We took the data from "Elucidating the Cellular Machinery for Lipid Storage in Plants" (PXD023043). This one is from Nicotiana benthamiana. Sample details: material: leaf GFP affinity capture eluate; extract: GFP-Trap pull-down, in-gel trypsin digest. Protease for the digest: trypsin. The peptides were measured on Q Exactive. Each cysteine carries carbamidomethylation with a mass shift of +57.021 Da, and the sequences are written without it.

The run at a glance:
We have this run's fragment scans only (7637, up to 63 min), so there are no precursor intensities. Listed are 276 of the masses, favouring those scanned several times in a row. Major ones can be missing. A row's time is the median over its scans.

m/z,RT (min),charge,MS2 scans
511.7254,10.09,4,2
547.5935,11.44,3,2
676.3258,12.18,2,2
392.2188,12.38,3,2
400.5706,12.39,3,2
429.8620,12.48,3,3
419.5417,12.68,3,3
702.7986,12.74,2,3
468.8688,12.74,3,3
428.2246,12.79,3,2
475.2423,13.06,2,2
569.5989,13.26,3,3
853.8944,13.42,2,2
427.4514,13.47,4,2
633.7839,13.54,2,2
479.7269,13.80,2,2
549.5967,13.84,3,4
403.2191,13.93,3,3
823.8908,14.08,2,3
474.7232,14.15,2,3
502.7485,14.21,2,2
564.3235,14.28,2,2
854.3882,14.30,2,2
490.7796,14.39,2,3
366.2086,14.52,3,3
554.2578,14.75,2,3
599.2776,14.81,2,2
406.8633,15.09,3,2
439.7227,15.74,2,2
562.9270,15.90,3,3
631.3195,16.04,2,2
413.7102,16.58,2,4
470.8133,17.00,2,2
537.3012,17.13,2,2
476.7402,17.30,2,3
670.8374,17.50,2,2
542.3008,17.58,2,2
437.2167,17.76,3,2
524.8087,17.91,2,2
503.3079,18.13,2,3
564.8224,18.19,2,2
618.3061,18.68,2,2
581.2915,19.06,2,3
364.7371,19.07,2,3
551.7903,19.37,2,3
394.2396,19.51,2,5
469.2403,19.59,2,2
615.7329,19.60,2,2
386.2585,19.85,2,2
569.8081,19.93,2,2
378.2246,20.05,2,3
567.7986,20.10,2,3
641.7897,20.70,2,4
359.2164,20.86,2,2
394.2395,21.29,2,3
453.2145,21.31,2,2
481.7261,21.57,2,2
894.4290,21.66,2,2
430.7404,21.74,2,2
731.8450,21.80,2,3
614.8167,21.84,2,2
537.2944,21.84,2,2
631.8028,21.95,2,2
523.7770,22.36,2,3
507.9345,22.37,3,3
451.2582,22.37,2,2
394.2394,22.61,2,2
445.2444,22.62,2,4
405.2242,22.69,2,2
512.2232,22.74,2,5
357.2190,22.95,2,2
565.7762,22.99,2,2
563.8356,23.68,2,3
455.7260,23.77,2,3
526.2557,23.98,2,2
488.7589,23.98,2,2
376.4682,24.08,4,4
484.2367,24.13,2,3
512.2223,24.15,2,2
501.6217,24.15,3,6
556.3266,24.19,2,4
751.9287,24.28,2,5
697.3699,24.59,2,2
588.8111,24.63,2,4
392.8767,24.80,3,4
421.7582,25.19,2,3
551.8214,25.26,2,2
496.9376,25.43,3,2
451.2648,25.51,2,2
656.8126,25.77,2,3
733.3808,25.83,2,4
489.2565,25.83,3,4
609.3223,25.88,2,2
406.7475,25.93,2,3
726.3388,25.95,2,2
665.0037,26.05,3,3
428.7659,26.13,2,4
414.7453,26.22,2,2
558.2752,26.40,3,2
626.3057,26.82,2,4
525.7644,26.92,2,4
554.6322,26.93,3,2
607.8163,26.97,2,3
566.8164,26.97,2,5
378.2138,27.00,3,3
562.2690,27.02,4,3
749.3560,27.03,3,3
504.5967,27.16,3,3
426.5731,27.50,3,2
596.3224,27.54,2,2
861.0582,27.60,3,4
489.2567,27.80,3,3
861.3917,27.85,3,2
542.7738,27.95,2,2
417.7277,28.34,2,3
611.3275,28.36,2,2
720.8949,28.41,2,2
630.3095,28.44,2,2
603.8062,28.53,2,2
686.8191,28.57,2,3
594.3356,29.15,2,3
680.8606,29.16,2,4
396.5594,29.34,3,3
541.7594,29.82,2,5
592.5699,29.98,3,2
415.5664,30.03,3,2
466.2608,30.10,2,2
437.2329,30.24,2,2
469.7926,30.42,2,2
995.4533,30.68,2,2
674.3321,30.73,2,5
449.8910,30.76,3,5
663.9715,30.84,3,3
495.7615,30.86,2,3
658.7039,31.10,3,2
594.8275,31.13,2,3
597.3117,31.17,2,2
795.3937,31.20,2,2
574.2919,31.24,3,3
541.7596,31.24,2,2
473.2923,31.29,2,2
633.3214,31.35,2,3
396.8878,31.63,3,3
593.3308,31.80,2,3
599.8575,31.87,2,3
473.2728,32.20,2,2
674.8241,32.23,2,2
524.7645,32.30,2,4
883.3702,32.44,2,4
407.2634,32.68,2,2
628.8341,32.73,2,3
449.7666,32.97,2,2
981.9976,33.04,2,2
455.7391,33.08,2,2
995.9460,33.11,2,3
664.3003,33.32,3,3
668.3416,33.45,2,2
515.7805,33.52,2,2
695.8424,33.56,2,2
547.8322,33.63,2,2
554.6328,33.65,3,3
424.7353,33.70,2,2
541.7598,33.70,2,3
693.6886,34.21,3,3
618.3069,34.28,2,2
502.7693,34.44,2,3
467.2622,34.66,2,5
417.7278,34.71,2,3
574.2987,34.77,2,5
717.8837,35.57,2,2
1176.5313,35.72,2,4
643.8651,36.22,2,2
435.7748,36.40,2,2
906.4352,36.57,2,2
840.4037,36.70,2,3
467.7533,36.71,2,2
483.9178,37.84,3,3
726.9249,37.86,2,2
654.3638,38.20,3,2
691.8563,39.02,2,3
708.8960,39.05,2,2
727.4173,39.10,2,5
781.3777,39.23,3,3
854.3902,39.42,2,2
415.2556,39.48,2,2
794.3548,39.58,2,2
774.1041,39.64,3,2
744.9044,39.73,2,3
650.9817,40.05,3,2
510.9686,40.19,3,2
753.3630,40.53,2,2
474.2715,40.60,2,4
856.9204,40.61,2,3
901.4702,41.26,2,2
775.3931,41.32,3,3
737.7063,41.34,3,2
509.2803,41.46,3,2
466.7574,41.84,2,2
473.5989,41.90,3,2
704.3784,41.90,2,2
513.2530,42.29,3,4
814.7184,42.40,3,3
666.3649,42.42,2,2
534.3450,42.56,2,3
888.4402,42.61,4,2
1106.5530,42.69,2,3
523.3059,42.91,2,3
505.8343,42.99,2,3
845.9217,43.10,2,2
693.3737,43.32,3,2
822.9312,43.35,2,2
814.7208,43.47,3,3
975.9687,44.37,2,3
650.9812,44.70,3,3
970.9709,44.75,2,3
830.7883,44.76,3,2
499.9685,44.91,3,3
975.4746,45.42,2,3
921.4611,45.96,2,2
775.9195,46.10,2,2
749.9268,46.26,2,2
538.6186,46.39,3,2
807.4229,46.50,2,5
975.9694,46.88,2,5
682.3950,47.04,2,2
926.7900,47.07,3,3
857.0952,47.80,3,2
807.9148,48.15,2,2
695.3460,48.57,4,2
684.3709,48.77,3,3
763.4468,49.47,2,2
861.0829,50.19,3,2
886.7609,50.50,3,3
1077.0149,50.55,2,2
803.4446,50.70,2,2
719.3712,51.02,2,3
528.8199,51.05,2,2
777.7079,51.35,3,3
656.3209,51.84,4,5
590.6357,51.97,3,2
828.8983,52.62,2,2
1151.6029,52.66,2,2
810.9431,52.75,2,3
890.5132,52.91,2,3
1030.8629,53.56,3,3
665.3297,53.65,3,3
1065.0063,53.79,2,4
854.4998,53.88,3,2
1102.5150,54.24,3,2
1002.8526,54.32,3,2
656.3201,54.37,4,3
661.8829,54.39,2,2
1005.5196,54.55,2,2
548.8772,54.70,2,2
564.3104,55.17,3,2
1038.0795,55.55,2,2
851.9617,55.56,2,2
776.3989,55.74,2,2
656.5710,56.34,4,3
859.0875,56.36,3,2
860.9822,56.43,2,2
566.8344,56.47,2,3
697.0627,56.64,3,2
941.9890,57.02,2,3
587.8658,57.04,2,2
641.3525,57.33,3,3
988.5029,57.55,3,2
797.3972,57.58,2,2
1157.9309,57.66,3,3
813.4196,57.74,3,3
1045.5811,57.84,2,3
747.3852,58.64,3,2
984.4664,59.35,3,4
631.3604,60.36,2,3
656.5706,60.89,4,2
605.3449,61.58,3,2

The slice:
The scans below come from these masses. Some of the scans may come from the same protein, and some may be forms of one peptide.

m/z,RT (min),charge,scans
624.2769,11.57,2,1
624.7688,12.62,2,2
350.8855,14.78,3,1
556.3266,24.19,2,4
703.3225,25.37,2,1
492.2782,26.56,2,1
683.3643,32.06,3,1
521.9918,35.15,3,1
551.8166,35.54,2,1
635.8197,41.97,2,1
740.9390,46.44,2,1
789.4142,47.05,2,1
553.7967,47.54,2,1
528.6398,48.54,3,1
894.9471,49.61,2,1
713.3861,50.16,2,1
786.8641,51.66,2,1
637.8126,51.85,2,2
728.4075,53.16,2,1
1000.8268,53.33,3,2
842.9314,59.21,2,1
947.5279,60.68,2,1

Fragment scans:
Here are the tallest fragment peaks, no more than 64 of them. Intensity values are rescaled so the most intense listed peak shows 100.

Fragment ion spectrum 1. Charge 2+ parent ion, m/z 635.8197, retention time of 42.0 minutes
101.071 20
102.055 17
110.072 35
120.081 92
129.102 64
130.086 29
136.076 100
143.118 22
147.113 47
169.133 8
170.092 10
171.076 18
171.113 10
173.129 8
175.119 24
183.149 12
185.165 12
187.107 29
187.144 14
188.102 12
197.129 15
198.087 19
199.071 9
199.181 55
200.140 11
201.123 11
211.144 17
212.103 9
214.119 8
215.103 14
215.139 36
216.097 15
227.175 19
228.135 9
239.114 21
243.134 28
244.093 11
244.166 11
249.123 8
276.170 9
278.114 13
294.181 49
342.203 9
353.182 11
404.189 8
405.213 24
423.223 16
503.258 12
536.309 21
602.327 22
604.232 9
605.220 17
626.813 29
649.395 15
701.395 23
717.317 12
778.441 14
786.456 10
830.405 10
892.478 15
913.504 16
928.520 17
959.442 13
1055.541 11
Ions assigned: y1 (147.113), y2 (294.181), y3 (423.223), y4 (536.309), y5 (649.395), y6 (778.441), y7 (892.478), y8 (1055.541), b2 (216.097), y1-18 (129.102), y1-17 (130.086), y2-18 (276.170), y3-18 (405.213), b2-18 (198.087), b2-17 (199.071), b5-18 (604.232), b5-17 (605.220), b6-18 (717.317), b7-18 (830.405), b8-18 (959.442), a1 (101.071), a2 (188.102), parent-18(2+) (626.813), LL-28 internal (199.181), EL-28 internal (215.139), LL internal (227.175), EL internal (243.134), NE internal (244.093), YN internal (278.114), imm. E (102.055), imm. F (120.081), imm. Y (136.076)
Candidate: QSYNELLEFK
Posterior probability: 99%
Also possible: none close
From: V-type proton ATPase subunit a (LOC104242079, A0A1U7XTK0, Nicotiana sylvestris)

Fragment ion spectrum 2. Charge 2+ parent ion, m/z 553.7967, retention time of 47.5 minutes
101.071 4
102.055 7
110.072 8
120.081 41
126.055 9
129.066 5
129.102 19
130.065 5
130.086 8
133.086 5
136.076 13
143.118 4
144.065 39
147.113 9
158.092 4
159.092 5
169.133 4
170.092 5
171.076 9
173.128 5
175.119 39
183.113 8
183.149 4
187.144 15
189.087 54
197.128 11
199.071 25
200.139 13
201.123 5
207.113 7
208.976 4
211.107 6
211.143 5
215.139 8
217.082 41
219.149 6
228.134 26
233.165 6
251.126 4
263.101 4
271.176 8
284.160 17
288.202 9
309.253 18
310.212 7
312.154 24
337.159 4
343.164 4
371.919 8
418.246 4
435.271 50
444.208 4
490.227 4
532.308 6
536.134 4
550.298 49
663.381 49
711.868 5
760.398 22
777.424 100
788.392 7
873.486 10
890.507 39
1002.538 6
Ions assigned: y1 (175.119), y2 (288.202), y3 (435.271), y4 (550.298), y5 (663.381), y6 (777.424), y7 (890.507), b2 (217.082), b4 (444.208), y1-17 (158.092), y2-17 (271.176), y3-17 (418.246), y6-17 (760.398), y7-17 (873.486), b2-18 (199.071), b3-18 (312.154), a2 (189.087), TL-28 internal (187.144), TL-18 internal (197.128), LN-28 internal (200.139), TL internal (215.139), LN internal (228.134), DF internal (263.101), NLDF internal (490.227), imm. F (120.081)
Candidate: DTLNLDFIR
Posterior probability: 99%
Also possible: none close
From: Membrane metalloprotease ARASP2, chloroplastic (LOC107771905, A0A1S3Y3Q6, Nicotiana tabacum)

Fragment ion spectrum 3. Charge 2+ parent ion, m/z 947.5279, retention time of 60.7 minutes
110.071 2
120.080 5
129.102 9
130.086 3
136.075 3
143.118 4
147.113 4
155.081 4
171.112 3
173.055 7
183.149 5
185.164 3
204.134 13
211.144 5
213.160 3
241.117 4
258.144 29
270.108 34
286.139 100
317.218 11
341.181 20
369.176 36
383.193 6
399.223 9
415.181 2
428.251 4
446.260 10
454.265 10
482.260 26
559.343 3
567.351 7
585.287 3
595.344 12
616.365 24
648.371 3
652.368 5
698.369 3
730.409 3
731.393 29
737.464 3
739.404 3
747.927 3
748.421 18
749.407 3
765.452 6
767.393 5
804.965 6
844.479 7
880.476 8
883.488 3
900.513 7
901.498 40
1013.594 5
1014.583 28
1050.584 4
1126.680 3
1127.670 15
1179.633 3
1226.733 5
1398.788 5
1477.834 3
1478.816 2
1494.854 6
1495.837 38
Ions assigned: y1 (147.113), y2 (204.134), y3 (317.218), y4 (446.260), y5 (559.343), y6 (616.365), y7 (731.393), y8 (844.479), y9 (901.498), y10 (1014.583), y11 (1127.670), y12 (1226.733), y14 (1398.788), y15 (1495.837), y15(2+) (748.421), y16(2+) (804.965), b2 (173.055), b3 (286.139), b4 (399.223), b8 (767.393), b9 (880.476), b11 (1050.584), y1-18 (129.102), y1-17 (130.086), y4-18 (428.251), y9-18 (883.488), y15-18 (1477.834), y15-17 (1478.816), a3 (258.144), GL-28 internal (143.118), PG internal (155.081), GL internal (171.112), LP-28 internal (183.149), VI-28 internal (185.164), LP internal (211.144), VI internal (213.160), PGD internal (270.108), PGDV internal (369.176), LPGD internal (383.193), N[Deamidated]GIE internal (415.181), PGDVI internal (482.260), PGDVIL internal (595.344)
Candidate: DGLLPGDVILGLN[Deamidated]GIELGK
Posterior probability: 99%
Also possible: none close
From: Membrane metalloprotease ARASP2, chloroplastic (LOC107771905, A0A1S3Y3Q6, Nicotiana tabacum)

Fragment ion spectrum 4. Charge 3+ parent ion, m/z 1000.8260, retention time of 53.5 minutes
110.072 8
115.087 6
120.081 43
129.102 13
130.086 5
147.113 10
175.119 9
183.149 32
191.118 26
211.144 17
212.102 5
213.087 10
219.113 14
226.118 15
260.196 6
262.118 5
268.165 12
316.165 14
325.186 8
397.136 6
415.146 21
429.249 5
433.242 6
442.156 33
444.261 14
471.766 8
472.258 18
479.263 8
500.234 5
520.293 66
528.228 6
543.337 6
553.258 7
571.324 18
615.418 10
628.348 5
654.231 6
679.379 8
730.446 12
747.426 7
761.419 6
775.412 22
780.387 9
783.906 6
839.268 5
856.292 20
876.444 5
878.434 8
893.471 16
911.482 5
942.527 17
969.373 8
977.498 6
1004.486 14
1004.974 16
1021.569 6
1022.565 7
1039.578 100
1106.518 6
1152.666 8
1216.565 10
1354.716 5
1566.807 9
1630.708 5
Ions assigned: y1 (147.113), y2 (260.196), y5 (615.418), y6 (730.446), y8 (942.527), y8(2+) (471.766), y9 (1039.578), y9(2+) (520.293), y10 (1152.666), y12 (1354.716), y14 (1566.807), y14(2+) (783.906), y18(2+) (1004.486), y20(2+) (1106.518), b2 (219.113), b3 (316.165), b4 (429.249), y1-18 (129.102), y1-17 (130.086), y9-18 (1021.569), a2 (191.118), PL-28 internal (183.149), PL internal (211.144), PD internal (213.087), GGF internal (262.118), PLG internal (268.165), PLGG internal (325.186), DPDS internal (415.146), PDND internal (442.156), PLGGF internal (472.258), PDSDI internal (528.228), PPDDK internal (553.258), PLGGFV internal (571.324), imm. F (120.081), y9-18 M+1 (1022.565)
Candidate: AFPLGGFVGFPDNDPDSDIPPDDKNLLK
Posterior probability: 99%
Also possible: none close
From: Membrane metalloprotease ARASP2, chloroplastic (LOC107771905, A0A1S3Y3Q6, Nicotiana tabacum)

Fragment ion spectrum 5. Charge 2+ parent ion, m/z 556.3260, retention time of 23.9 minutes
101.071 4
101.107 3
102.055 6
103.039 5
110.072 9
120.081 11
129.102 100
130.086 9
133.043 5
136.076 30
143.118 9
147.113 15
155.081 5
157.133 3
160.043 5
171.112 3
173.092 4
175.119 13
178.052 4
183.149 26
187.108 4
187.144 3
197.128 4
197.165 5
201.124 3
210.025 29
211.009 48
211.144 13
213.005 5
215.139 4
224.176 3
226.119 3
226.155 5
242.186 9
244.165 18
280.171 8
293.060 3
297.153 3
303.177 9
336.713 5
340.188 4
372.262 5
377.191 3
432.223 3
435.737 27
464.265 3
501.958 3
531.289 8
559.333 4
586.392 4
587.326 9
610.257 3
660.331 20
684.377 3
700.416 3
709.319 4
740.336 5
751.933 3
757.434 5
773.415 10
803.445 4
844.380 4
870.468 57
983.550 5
Ions assigned: y1 (175.119), y2 (303.177), y3 (432.223), y4 (531.289), y5 (660.331), y6 (773.415), y7 (870.468), y7(2+) (435.737), y8 (983.550), b2 (242.186), b2-18 (224.176), a1 (101.107), PIE internal (340.188), imm. Q (101.071), imm. E (102.055)
Candidate: KLPIEVEQR
Posterior probability: 50%
Also possible: KLPLEVEQR, probability 50%
The I/L forms fit the peaks equally well.
From: Membrane metalloprotease ARASP2, chloroplastic (LOC107771905, A0A1S3Y3Q6, Nicotiana tabacum)

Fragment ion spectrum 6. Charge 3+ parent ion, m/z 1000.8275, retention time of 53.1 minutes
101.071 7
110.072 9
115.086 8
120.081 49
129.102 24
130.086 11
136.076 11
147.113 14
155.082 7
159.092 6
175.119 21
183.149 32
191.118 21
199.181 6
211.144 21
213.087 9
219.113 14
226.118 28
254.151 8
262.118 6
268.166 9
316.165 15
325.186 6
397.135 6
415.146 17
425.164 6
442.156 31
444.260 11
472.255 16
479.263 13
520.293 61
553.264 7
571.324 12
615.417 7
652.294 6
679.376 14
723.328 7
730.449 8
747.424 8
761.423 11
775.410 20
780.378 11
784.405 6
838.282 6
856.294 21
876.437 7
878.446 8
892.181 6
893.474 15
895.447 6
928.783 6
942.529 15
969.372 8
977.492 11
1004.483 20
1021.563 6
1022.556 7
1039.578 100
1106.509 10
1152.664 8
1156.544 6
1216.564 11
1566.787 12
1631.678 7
The same precursor as scan 4 and at about the same time. Recurring here: scan 4's y6, y8, y9, y9(2+), y10, y14, y18(2+) and y20(2+).
Ions assigned: y1 (147.113), y5 (615.417), y6 (730.449), y8 (942.529), y9 (1039.578), y9(2+) (520.293), y10 (1152.664), y14 (1566.787), y18(2+) (1004.483), y20(2+) (1106.509), b2 (219.113), b3 (316.165), y1-18 (129.102), y1-17 (130.086), y9-18 (1021.563), y9-17 (1022.556), a2 (191.118), PL-28 internal (183.149), PL internal (211.144), PD internal (213.087), GGF internal (262.118), PLG internal (268.166), PLGG internal (325.186), DPDS internal (415.146), PPDD internal (425.164), PDND internal (442.156), PLGGF internal (472.255), PPDDK internal (553.264), PLGGFV internal (571.324), imm. F (120.081)
Candidate: AFPLGGFVGFPDNDPDSDIPPDDKNLLK
Posterior probability: 90%
Also possible: none close
From: Membrane metalloprotease ARASP2, chloroplastic (LOC107771905, A0A1S3Y3Q6, Nicotiana tabacum)

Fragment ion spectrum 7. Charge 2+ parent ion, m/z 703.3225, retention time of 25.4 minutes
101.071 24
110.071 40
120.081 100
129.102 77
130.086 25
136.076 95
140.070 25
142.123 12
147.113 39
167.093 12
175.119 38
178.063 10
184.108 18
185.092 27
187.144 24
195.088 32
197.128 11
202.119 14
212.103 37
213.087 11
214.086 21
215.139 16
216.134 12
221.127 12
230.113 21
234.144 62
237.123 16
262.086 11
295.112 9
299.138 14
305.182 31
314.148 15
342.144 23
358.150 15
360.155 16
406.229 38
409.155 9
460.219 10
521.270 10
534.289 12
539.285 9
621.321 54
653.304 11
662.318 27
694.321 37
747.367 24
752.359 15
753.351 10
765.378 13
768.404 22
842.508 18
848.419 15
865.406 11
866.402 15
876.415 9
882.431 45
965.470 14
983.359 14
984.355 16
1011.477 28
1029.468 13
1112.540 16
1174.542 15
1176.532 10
Ions assigned: y1 (147.113), y2 (234.144), y3 (305.182), y4 (406.229), y5 (534.289), y6 (621.321), y8 (882.431), y9 (1029.468), y10 (1176.532), b2 (230.113), y1-18 (129.102), y1-17 (130.086), y2-18 (216.134), y8-17 (865.406), y9-64 (965.470), y10-64 (1112.540), b2-18 (212.103), b2-17 (213.087), b3-17 (360.155), b4-64 (460.219), a1 (101.071), a2 (202.119), parent-18(2+) (694.321), M[Oxidation]N internal (262.086), FM[Oxidation] internal (295.112), FM[Oxidation]N internal (409.155), imm. F (120.081)
Candidate: QTFM[Oxidation]NFSQTASK
Posterior probability: 99%
Also possible: none close
From: Membrane metalloprotease ARASP2, chloroplastic (LOC107771905, A0A1S3Y3Q6, Nicotiana tabacum)

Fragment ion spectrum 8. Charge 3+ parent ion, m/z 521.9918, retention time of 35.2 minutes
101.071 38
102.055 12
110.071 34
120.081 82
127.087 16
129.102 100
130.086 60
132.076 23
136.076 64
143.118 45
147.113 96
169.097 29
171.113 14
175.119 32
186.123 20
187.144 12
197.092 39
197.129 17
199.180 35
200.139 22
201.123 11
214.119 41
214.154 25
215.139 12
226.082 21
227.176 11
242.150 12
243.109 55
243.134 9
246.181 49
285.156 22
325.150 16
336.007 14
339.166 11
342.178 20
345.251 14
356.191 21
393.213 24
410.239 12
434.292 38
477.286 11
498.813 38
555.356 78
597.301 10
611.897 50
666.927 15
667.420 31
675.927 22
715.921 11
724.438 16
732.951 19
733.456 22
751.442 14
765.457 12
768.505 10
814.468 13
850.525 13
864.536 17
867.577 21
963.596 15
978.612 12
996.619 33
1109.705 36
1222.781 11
Ions assigned: y1 (147.113), y2 (246.181), y3 (345.251), y7 (768.505), y8 (867.577), y8(2+) (434.292), y9 (996.619), y9(2+) (498.813), y10 (1109.705), y10(2+) (555.356), y11 (1222.781), y11(2+) (611.897), y12(2+) (675.927), y13(2+) (732.951), b2 (214.119), b3 (342.178), y1-18 (129.102), y1-17 (130.086), y9-18 (978.612), y12-18(2+) (666.927), y12-17(2+) (667.420), y13-17(2+) (724.438), b2-17 (197.092), b3-17 (325.150), a2 (186.123), GI-28 internal (143.118), GI internal (171.113), LI-28 internal (199.180), QL-28 internal (214.154), IE-28 internal (215.139), LI internal (227.176), QL internal (242.150), NQ internal (243.109), IE internal (243.134), NQL internal (356.191), imm. Q (101.071), imm. E (102.055), y13(2+) M+1 (733.456)
Candidate: VNQLIEVRPGIVVK
Posterior probability: 99%
Also possible: none close
From: protein-synthesizing GTPase (LOC104231338, A0A1U7X6U9, Nicotiana sylvestris)

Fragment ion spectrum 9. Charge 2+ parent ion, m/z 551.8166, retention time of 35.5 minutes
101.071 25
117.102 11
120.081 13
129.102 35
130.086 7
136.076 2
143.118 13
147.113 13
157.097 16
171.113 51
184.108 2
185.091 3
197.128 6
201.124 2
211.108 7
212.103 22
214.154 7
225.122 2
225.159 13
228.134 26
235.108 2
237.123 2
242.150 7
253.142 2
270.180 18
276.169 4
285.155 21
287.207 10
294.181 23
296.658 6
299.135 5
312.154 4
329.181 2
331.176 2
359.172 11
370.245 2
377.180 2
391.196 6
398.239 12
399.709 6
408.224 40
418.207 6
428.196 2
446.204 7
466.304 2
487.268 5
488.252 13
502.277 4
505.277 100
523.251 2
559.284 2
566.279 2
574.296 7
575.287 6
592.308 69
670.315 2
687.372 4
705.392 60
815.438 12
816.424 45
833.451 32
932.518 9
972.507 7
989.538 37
Ions assigned: y1 (147.113), y2 (294.181), y3 (408.224), y4 (505.277), y5 (592.308), y5(2+) (296.658), y6 (705.392), y7 (833.451), y8 (932.518), y9 (989.538), b2 (171.113), b3 (270.180), b4 (398.239), y1-18 (129.102), y1-17 (130.086), y2-18 (276.169), y3-17 (391.196), y4-18 (487.268), y4-17 (488.252), y5-18 (574.296), y5-17 (575.287), y7-18 (815.438), y7-17 (816.424), y9-17 (972.507), a2 (143.118), a4 (370.245), GV internal (157.097), PN-28 internal (184.108), SP internal (185.091), LS internal (201.124), PN internal (212.103), QL-28 internal (214.154), VQ internal (228.134), QL internal (242.150), GVQ internal (285.155), SPN internal (299.135), QLS internal (329.181), PNF internal (359.172), SPNF internal (446.204), imm. Q (101.071), imm. F (120.081)
Candidate: IGVQLSPNFK
Posterior probability: 99%
Also possible: none close
From: Membrane metalloprotease ARASP2, chloroplastic (LOC107771905, A0A1S3Y3Q6, Nicotiana tabacum)

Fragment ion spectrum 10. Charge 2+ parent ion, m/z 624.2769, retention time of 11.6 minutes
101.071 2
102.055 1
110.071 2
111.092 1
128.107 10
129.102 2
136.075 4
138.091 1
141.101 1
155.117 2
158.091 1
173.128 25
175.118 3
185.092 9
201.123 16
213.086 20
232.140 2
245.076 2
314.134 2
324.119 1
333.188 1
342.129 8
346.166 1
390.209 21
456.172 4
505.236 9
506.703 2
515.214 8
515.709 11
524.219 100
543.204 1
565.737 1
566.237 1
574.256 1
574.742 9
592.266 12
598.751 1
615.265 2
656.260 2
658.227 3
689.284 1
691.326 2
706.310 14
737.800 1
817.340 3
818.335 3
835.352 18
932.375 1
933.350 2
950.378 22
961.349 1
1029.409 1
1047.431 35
Ions assigned: y1 (175.118), y2 (232.140), y3 (333.188), y4 (390.209), y5 (505.236), y6 (592.266), y7 (706.310), y8 (835.352), y9 (950.378), y10 (1047.431), y10(2+) (524.219), y11(2+) (574.742), b2 (201.123), y1-17 (158.091), y6-18 (574.256), y7-17 (689.284), y8-18 (817.340), y9-18 (932.375), y9-17 (933.350), y10-18(2+) (515.214), y10-17(2+) (515.709), y11-18(2+) (565.737), a2 (173.128), parent-18(2+) (615.265), PD-28 internal (185.092), PD internal (213.086), DE internal (245.076), TPD internal (314.134), PDE-18 internal (324.119), PDE internal (342.129), PDEN internal (456.172), PDENS internal (543.204), PDENSD internal (658.227), imm. E (102.055), y11-18(2+) M+1 (566.237)
Candidate: VTPDENSDGTGR
Posterior probability: 99%
Also possible: none close
From: Membrane metalloprotease ARASP2, chloroplastic (LOC107771905, A0A1S3Y3Q6, Nicotiana tabacum)

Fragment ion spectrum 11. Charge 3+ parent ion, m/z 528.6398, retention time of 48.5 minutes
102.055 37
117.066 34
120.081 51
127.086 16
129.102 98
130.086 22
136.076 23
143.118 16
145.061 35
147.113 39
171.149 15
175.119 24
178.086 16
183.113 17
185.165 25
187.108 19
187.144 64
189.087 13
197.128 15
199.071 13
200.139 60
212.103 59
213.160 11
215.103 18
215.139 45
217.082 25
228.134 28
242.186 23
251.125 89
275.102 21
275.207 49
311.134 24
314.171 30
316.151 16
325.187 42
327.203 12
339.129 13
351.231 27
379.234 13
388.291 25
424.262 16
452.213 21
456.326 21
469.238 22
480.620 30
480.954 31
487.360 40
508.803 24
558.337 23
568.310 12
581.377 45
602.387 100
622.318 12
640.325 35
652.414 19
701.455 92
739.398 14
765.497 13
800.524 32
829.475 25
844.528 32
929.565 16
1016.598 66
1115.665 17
Ions assigned: y1 (147.113), y2 (275.207), y3 (388.291), y4 (487.360), y5 (602.387), y6 (701.455), y6(2+) (351.231), y7 (800.524), y8 (929.565), y9 (1016.598), y9(2+) (508.803), y10 (1115.665), y10(2+) (558.337), y13(3+) (480.620), b2 (145.061), b5 (469.238), b6 (568.310), y1-18 (129.102), y1-17 (130.086), b4-17 (339.129), b5-17 (452.213), a2 (117.066), VVD internal (314.171), VSE internal (316.151), PNL internal (325.187), NLV internal (327.203), PNLVSE internal (640.325), imm. E (102.055), y13(3+) M+1 (480.954)
Candidate: SGPNLVSEVVDVIKK
Posterior probability: 99%
Also possible: none close
From: Membrane metalloprotease ARASP2, chloroplastic (LOC107771905, A0A1S3Y3Q6, Nicotiana tabacum)

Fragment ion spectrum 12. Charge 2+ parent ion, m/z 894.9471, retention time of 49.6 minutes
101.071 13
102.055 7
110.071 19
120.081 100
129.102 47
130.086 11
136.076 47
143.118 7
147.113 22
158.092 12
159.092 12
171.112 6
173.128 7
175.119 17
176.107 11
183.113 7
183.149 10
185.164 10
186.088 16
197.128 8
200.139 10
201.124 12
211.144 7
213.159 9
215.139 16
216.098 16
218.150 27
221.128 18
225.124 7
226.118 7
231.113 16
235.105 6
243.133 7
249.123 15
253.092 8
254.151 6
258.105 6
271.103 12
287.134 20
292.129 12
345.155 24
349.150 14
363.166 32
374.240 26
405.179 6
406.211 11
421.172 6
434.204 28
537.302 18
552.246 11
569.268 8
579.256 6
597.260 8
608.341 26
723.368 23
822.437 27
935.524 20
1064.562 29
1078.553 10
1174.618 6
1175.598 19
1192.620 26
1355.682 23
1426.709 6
Ions assigned: y1 (147.113), y2 (218.150), y4 (374.240), y5 (537.302), y6 (608.341), y7 (723.368), y8 (822.437), y9 (935.524), y10 (1064.562), y11 (1192.620), y12 (1355.682), y13 (1426.709), b2 (249.123), b3 (363.166), b4 (434.204), y1-18 (129.102), y1-17 (130.086), y2-18 (200.139), y2-17 (201.124), y11-18 (1174.618), y11-17 (1175.598), b2-18 (231.113), b3-18 (345.155), b5-18 (579.256), a2 (221.128), a4 (406.211), VA-28 internal (143.118), NA-28 internal (158.092), VA internal (171.112), IV-28 internal (185.164), NA internal (186.088), IV internal (213.159), EI-28 internal (215.139), TN internal (216.098), EI-18 internal (225.124), EI internal (243.133), TNA internal (287.134), YQ internal (292.129), NAY internal (349.150), YQE internal (421.172), imm. Q (101.071), imm. E (102.055), imm. F (120.081), imm. Y (136.076)
Candidate: FTNAYQEIVDAYGVAK
Posterior probability: 99%
Also possible: none close
From: V-type proton ATPase subunit a (LOC104242079, A0A1U7XTK0, Nicotiana sylvestris)

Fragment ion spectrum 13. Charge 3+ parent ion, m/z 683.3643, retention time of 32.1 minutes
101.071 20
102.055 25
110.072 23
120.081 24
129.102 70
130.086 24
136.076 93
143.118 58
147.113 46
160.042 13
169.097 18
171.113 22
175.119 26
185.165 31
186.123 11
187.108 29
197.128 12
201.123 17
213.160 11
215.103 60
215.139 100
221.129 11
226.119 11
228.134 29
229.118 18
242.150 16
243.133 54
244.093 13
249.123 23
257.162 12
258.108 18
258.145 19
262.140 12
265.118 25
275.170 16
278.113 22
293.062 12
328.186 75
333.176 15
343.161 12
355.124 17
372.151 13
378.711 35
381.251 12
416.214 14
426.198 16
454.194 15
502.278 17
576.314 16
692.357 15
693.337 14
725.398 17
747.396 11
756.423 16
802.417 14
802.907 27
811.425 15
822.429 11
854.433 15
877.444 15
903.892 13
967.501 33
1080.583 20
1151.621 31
Ions assigned: y1 (147.113), y2 (275.170), y6 (725.398), y8 (967.501), y9 (1080.583), y10 (1151.621), y10(2+) (576.314), y13(2+) (747.396), y14(2+) (811.425), b2 (215.103), b3 (328.186), y1-18 (129.102), y1-17 (130.086), y2-18 (257.162), y2-17 (258.145), y14-18(2+) (802.417), y14-17(2+) (802.907), a2 (187.108), ENV internal (343.161), QEN internal (372.151), imm. Q (101.071), imm. E (102.055), imm. H (110.072)
Candidate: VDLVQENVAINQHEAIQK
Posterior probability: 99%
Also possible: none close
From: protein-synthesizing GTPase (LOC104231338, A0A1U7X6U9, Nicotiana sylvestris)

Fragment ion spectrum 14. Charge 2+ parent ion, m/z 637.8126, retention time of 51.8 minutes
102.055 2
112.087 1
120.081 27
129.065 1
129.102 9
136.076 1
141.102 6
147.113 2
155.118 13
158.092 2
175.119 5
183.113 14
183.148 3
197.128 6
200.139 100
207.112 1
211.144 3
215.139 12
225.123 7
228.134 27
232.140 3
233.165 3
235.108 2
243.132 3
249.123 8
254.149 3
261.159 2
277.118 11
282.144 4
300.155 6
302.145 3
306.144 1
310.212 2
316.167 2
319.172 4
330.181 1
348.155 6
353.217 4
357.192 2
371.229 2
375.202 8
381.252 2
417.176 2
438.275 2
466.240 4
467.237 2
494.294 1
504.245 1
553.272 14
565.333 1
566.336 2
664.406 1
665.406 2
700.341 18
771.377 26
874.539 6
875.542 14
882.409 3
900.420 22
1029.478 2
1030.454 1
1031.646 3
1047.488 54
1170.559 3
Ions assigned: y1 (175.119), y2 (232.140), y3 (319.172), y4 (466.240), y5 (553.272), y6 (700.341), y7 (771.377), y8 (900.420), y9 (1047.488), b2 (228.134), b3 (375.202), b4 (504.245), y1-17 (158.092), y3-17 (302.145), y8-18 (882.409), y9-18 (1029.478), y9-17 (1030.454), b3-18 (357.192), a2 (200.139), FS-28 internal (207.112), IF-28 internal (233.165), FS internal (235.108), FE-28 internal (249.123), IF internal (261.159), FE internal (277.118), AFS internal (306.144), FEA internal (348.155), imm. E (102.055), imm. R-17 (112.087), imm. F (120.081)
Candidate: NIFEAFSFSGR
Posterior probability: 99%
Also possible: none close
From: Membrane metalloprotease ARASP2, chloroplastic (LOC107771905, A0A1S3Y3Q6, Nicotiana tabacum)
Likely interfering peptide: EIGVPLVAFSLK (2+, m/z 636.88): y1 (147.113), b2 (243.132), b3 (300.155), y4 (494.294), y5 (565.333), y6 (664.406), y8 (874.539)

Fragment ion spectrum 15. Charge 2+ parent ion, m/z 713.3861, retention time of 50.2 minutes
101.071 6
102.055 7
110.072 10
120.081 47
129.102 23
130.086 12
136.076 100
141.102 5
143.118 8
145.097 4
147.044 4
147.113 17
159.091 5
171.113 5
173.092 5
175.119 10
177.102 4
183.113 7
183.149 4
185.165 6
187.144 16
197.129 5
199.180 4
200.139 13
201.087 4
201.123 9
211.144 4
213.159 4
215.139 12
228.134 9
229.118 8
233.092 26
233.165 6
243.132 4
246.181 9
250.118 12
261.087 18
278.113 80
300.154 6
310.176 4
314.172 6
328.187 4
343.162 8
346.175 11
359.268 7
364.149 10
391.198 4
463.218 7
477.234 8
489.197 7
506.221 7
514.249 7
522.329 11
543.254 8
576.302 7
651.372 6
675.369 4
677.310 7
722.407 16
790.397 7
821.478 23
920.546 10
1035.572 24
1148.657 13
Ions assigned: y1 (147.113), y2 (246.181), y3 (359.268), y4 (522.329), y5 (651.372), y6 (722.407), y7 (821.478), y8 (920.546), y9 (1035.572), y10 (1148.657), b2 (278.113), b3 (391.198), b4 (506.221), y1-18 (129.102), y1-17 (130.086), b2-17 (261.087), b4-17 (489.197), a2 (250.118), VA-28 internal (143.118), VA internal (171.113), AE-28 internal (173.092), IV-28 internal (185.165), NI-28 internal (200.139), AE internal (201.087), ID-28 internal (201.123), IV internal (213.159), NI internal (228.134), ID internal (229.118), VAE internal (300.154), DVV internal (314.172), IDV internal (328.187), NID internal (343.162), AEY internal (364.149), VAEY internal (463.218), AEYI internal (477.234), imm. E (102.055), imm. Y (136.076)
Candidate: YNIDVVAEYIVK
Posterior probability: 99%
Also possible: none close
From: protein-synthesizing GTPase (LOC104231338, A0A1U7X6U9, Nicotiana sylvestris)

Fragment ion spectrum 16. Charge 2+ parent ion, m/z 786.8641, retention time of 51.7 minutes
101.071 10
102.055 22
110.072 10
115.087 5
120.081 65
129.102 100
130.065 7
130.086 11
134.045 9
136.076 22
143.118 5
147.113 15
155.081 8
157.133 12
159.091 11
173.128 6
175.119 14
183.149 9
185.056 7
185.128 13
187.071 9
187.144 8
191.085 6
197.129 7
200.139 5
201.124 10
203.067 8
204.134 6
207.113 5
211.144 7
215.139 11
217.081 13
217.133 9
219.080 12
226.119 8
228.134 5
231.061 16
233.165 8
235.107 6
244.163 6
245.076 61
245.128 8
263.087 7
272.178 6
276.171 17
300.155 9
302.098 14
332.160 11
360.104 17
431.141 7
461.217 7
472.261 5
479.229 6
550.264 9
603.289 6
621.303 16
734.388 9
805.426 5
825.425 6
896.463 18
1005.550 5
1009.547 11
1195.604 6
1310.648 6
Ions assigned: y1 (134.045), y2 (263.087), b2 (276.171), b7 (825.425), b8 (896.463), b9 (1009.547), b11 (1195.604), b12 (1310.648), y2-18 (245.076), y3-18 (360.104), LAD internal (300.155), ADD internal (302.098), PFS internal (332.160), ADDE internal (431.141), PFSF internal (479.229), PFSFA internal (550.264), PFSFAA internal (621.303), imm. E (102.055), imm. F (120.081)
Candidate: FKPFSFAALADDED
Posterior probability: 99%
Also possible: none close
From: V-type proton ATPase subunit a (LOC104242079, A0A1U7XTK0, Nicotiana sylvestris)

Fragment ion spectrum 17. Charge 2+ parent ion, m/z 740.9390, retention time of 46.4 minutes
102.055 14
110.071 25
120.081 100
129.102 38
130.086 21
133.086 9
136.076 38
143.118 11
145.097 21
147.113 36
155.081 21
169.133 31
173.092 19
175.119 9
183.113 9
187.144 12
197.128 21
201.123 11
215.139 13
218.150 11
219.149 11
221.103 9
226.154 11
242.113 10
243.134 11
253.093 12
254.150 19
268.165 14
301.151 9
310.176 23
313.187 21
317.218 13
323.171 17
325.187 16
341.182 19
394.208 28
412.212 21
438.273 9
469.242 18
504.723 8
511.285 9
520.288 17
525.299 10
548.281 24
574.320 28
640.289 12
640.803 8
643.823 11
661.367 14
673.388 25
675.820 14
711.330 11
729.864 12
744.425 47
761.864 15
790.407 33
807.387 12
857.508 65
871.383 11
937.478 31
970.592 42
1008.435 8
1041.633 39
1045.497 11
Ions assigned: y1 (147.113), y2 (218.150), y3 (317.218), y6 (574.320), y7 (673.388), y8 (744.425), y9 (857.508), y10 (970.592), y11 (1041.633), b4 (341.182), b6 (511.285), y1-18 (129.102), y1-17 (130.086), y2-17 (201.123), b4-18 (323.171), a4 (313.187), SGP internal (242.113), GPV internal (254.150), PVA internal (268.165), GPVA internal (325.187), imm. E (102.055)
Candidate: VSGPVAIIAVGAEVAK
Posterior probability: 99%
Also possible: none close
From: Membrane metalloprotease ARASP2, chloroplastic (LOC107771905, A0A1S3Y3Q6, Nicotiana tabacum)

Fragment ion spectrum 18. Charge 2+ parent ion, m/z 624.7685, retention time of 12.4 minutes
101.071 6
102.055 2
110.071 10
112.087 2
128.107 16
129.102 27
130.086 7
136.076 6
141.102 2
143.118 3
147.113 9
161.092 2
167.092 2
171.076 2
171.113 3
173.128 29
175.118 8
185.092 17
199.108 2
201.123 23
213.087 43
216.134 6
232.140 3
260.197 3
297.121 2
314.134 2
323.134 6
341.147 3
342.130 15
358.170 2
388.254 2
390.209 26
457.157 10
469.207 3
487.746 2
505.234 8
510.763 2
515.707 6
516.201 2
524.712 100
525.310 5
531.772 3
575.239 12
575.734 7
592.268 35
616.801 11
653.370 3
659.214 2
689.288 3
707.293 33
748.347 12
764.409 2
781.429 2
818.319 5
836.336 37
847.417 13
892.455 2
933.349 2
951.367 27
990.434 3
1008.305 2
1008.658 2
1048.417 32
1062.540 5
Compared with scan 10, this peptide measures about 0.98 Da heavier. The peaks in common include that scan's b2, y1, y2, y4, y5 and y6. Moved by the same mass, divided by the ion's charge: that scan's y7 to 707.293, y8 to 836.336, y9 to 951.367, y10 to 1048.417, y10(2+) to 524.712.
Ions assigned: y1 (175.118), y2 (232.140), y4 (390.209), y5 (505.234), y6 (592.268), y7 (707.293), y8 (836.336), y9 (951.367), y10 (1048.417), y10(2+) (524.712), y11(2+) (575.239), b2 (201.123), y7-18 (689.288), y8-18 (818.319), y9-18 (933.349), y10-18(2+) (515.707), y10-17(2+) (516.201), a2 (173.128), TP-28 internal (171.113), PD-28 internal (185.092), TP internal (199.108), PD internal (213.087), TPD internal (314.134), PDE internal (342.130), PDEN[Deamidated] internal (457.157), PDEN[Deamidated]SD internal (659.214), imm. E (102.055), imm. R-17 (112.087)
Candidate: VTPDEN[Deamidated]SDGTGR
Posterior probability: 99%
Also possible: none close
From: Membrane metalloprotease ARASP2, chloroplastic (LOC107771905, A0A1S3Y3Q6, Nicotiana tabacum)

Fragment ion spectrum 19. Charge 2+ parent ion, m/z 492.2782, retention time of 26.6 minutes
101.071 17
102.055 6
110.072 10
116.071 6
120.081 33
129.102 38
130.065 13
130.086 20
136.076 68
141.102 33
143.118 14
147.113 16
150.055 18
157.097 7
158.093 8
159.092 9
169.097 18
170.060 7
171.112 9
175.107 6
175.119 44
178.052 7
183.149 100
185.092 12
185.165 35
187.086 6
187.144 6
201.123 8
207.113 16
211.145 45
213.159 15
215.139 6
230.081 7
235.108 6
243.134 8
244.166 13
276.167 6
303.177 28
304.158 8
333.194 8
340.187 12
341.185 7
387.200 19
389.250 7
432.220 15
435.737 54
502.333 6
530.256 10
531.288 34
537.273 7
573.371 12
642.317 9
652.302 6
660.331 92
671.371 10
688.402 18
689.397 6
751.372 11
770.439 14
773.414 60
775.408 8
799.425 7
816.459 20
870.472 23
Ions assigned: y1 (175.119), y2 (303.177), y3 (432.220), y4 (531.288), y5 (660.331), y6 (773.414), y7 (870.472), y7(2+) (435.737), b2 (211.145), y1-17 (158.093), y5-18 (642.317), a2 (183.149), IE-28 internal (215.139), IE internal (243.134), PIE internal (340.187), imm. Q (101.071), imm. E (102.055)
Candidate: LPIEVEQR
Posterior probability: 50%
Also possible: LPLEVEQR, probability 50%
The I/L forms fit the peaks equally well.
From: Membrane metalloprotease ARASP2, chloroplastic (LOC107771905, A0A1S3Y3Q6, Nicotiana tabacum)

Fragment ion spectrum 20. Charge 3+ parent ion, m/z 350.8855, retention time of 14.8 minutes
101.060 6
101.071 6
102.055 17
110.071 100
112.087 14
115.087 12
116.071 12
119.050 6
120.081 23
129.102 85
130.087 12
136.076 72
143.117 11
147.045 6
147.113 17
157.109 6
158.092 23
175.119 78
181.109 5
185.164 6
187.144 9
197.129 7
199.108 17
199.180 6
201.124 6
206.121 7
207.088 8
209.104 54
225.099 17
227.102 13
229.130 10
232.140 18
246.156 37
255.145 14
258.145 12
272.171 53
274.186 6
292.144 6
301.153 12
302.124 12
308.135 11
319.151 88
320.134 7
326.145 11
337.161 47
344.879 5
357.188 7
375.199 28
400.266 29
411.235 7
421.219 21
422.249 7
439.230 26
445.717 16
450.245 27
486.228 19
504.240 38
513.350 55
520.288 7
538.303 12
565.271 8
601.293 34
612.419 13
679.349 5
Ions assigned: y1 (175.119), y2 (272.171), y3 (400.266), y4 (513.350), y5 (612.419), b2 (225.099), b3 (326.145), b4 (439.230), b5 (538.303), y1-18 (157.109), y1-17 (158.092), y2-17 (255.145), b2-18 (207.088), b3-18 (308.135), b4-18 (421.219), b5-18 (520.288), a4 (411.235), parent-18(3+) (344.879), imm. H (110.071), imm. R-17 (112.087)
Candidate: HSTIVLKPR
Posterior probability: 99%
Also possible: none close
From: trans-cinnamate 4-monooxygenase (LOC104244410, A0A1U7Y1U5, Nicotiana sylvestris)

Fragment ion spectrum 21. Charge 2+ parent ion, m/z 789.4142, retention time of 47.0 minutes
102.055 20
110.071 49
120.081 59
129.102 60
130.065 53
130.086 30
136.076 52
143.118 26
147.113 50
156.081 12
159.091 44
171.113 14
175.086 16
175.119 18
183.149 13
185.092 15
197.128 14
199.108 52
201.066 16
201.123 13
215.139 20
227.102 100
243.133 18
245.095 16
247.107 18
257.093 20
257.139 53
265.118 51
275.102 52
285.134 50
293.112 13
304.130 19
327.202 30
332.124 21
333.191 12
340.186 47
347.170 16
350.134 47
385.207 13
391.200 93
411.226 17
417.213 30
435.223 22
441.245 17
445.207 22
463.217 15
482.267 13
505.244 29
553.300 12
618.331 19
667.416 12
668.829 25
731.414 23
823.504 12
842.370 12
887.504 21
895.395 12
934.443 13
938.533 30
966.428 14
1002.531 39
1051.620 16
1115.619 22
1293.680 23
Ions assigned: y1 (147.113), y3 (391.200), y4 (505.244), y5 (618.331), y6 (731.414), y8 (887.504), y9 (1002.531), y10 (1115.619), b2 (293.112), b3 (350.134), b4 (463.217), y1-18 (129.102), y1-17 (130.086), y3-64 (327.202), y4-64 (441.245), y6-64 (667.416), y8-64 (823.504), y9-64 (938.533), y10-64 (1051.620), b2-18 (275.102), b3-18 (332.124), b4-18 (445.207), a1 (102.055), a2 (265.118), a4 (435.223), IDGV internal (385.207), imm. Y (136.076)
Candidate: EYGLIDGVILNPM[Oxidation]K
Posterior probability: 99%
Also possible: none close
From: ATP-dependent Clp protease proteolytic subunit (LOC107809867, A0A1S4BMH5, Nicotiana tabacum)

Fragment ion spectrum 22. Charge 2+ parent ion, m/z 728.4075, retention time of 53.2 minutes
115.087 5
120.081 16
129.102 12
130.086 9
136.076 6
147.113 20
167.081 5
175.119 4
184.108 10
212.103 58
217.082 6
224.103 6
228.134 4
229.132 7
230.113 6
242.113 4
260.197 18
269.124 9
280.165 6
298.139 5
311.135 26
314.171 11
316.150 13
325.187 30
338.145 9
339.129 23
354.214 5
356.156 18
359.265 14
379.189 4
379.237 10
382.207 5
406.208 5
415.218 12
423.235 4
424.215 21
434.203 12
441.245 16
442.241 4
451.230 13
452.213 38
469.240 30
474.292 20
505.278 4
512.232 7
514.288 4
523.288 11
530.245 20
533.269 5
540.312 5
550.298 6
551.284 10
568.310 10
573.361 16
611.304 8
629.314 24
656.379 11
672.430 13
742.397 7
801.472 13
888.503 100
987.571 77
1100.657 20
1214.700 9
Against scan 11, this peptide measures about 128.10 Da lighter. The peaks in common include that scan's b5, b6 and y1. Moved by the same mass: that scan's y3 to 260.197 (y2 here), y4 to 359.265 (y3 here), y5 to 474.292 (y4 here), y6 to 573.361 (y5 here), y7 to 672.430 (y6 here).
Ions assigned: y1 (147.113), y2 (260.197), y3 (359.265), y4 (474.292), y5 (573.361), y6 (672.430), y7 (801.472), y8 (888.503), y9 (987.571), y10 (1100.657), y11 (1214.700), y12(2+) (656.379), b3 (242.113), b4 (356.156), b5 (469.240), b6 (568.310), y1-18 (129.102), y1-17 (130.086), b3-18 (224.103), b4-18 (338.145), b4-17 (339.129), b5-18 (451.230), b5-17 (452.213), b6-18 (550.298), b6-17 (551.284), a5 (441.245), a6 (540.312), PN-28 internal (184.108), PN internal (212.103), SE internal (217.082), NL internal (228.134), GPN internal (269.124), VSE-18 internal (298.139), VVD internal (314.171), VSE internal (316.150), PNL internal (325.187), GPNL internal (382.207), VSEV internal (415.218)
Candidate: SGPNLVSEVVDVIK
Posterior probability: 99%
Also possible: none close
From: Membrane metalloprotease ARASP2, chloroplastic (LOC107771905, A0A1S3Y3Q6, Nicotiana tabacum)

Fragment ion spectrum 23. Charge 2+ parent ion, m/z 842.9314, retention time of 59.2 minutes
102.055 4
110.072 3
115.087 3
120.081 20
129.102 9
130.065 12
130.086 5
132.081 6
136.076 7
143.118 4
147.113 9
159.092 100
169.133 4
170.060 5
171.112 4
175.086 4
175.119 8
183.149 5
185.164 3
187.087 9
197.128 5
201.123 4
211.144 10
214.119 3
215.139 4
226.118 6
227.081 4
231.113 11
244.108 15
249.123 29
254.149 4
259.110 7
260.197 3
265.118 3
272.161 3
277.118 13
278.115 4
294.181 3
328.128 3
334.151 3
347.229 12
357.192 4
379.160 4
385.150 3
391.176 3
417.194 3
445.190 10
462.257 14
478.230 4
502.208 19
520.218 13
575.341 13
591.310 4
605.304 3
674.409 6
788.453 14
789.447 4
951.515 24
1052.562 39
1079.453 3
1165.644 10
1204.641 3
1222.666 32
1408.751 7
Ions assigned: y1 (147.113), y2 (260.197), y3 (347.229), y4 (462.257), y5 (575.341), y6 (674.409), y7 (788.453), y8 (951.515), y9 (1052.562), y10 (1165.644), y11 (1222.666), y12 (1408.751), b2 (277.118), b4 (520.218), y1-18 (129.102), y1-17 (130.086), b2-18 (259.110), b3-18 (445.190), b4-18 (502.208), a1 (102.055), a2 (249.123), GL-28 internal (143.118), GL internal (171.112), LT-18 internal (197.128), SL internal (201.123), NV internal (214.119), LT internal (215.139), WG internal (244.108), GLT-18 internal (254.149), TY internal (265.118), GLT internal (272.161), YN internal (278.115), WGL internal (357.192), TYN internal (379.160), FWG internal (391.176), TYNV internal (478.230), imm. F (120.081), imm. Y (136.076), imm. W (159.092)
Candidate: EFWGLTYNVLDSLK
Posterior probability: 99%
Also possible: none close
From: Membrane metalloprotease ARASP2, chloroplastic (LOC107771905, A0A1S3Y3Q6, Nicotiana tabacum)

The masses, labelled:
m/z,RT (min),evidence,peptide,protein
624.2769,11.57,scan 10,VTPDENSDGTGR,"Membrane metalloprotease ARASP2, chloroplastic (A0A1S3Y3Q6)"
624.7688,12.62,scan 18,VTPDEN[Deamidated]SDGTGR,"Membrane metalloprotease ARASP2, chloroplastic (A0A1S3Y3Q6)"
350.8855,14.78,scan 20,HSTIVLKPR,trans-cinnamate 4-monooxygenase (A0A1U7Y1U5)
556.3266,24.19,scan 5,KLPIEVEQR (I or L uncertain),"Membrane metalloprotease ARASP2, chloroplastic (A0A1S3Y3Q6)"
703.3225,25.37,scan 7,QTFM[Oxidation]NFSQTASK,"Membrane metalloprotease ARASP2, chloroplastic (A0A1S3Y3Q6)"
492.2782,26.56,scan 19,LPIEVEQR (I or L uncertain),"Membrane metalloprotease ARASP2, chloroplastic (A0A1S3Y3Q6)"
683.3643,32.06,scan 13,VDLVQENVAINQHEAIQK,protein-synthesizing GTPase (A0A1U7X6U9)
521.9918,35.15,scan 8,VNQLIEVRPGIVVK,protein-synthesizing GTPase (A0A1U7X6U9)
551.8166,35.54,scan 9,IGVQLSPNFK,"Membrane metalloprotease ARASP2, chloroplastic (A0A1S3Y3Q6)"
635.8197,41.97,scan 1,QSYNELLEFK,V-type proton ATPase subunit a (A0A1U7XTK0)
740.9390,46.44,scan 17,VSGPVAIIAVGAEVAK,"Membrane metalloprotease ARASP2, chloroplastic (A0A1S3Y3Q6)"
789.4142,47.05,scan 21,EYGLIDGVILNPM[Oxidation]K,ATP-dependent Clp protease proteolytic subunit (A0A1S4BMH5)
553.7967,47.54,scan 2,DTLNLDFIR,"Membrane metalloprotease ARASP2, chloroplastic (A0A1S3Y3Q6)"
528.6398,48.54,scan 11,SGPNLVSEVVDVIKK,"Membrane metalloprotease ARASP2, chloroplastic (A0A1S3Y3Q6)"
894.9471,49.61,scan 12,FTNAYQEIVDAYGVAK,V-type proton ATPase subunit a (A0A1U7XTK0)
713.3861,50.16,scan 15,YNIDVVAEYIVK,protein-synthesizing GTPase (A0A1U7X6U9)
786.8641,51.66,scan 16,FKPFSFAALADDED,V-type proton ATPase subunit a (A0A1U7XTK0)
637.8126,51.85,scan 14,NIFEAFSFSGR,"Membrane metalloprotease ARASP2, chloroplastic (A0A1S3Y3Q6)"
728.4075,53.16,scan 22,SGPNLVSEVVDVIK,"Membrane metalloprotease ARASP2, chloroplastic (A0A1S3Y3Q6)"
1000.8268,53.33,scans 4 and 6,AFPLGGFVGFPDNDPDSDIPPDDKNLLK,"Membrane metalloprotease ARASP2, chloroplastic (A0A1S3Y3Q6)"
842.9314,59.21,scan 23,EFWGLTYNVLDSLK,"Membrane metalloprotease ARASP2, chloroplastic (A0A1S3Y3Q6)"
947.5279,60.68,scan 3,DGLLPGDVILGLN[Deamidated]GIELGK,"Membrane metalloprotease ARASP2, chloroplastic (A0A1S3Y3Q6)"

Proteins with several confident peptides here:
- Scans 1, 12 and 16: 3 peptides of V-type proton ATPase subunit a (LOC104242079, A0A1U7XTK0, Nicotiana sylvestris). These scans cover residues 125-134, 391-406 and 806-819 of its 819 residues.
- Scans 2, 3, 4, 5, 6, 7, 9, 10, 11, 14, 17, 18, 19, 22 and 23: 13 peptides of Membrane metalloprotease ARASP2, chloroplastic (LOC107771905, A0A1S3Y3Q6, Nicotiana tabacum). These scans cover residues 144-171, 229-262, 283-304, 312-364, 410-418 and 438-446 of its 449 residues.
- Scans 8, 13 and 15: 3 peptides of protein-synthesizing GTPase (LOC104231338, A0A1U7X6U9, Nicotiana sylvestris). These scans cover residues 184-201, 222-233 and 282-295 of its 464 residues.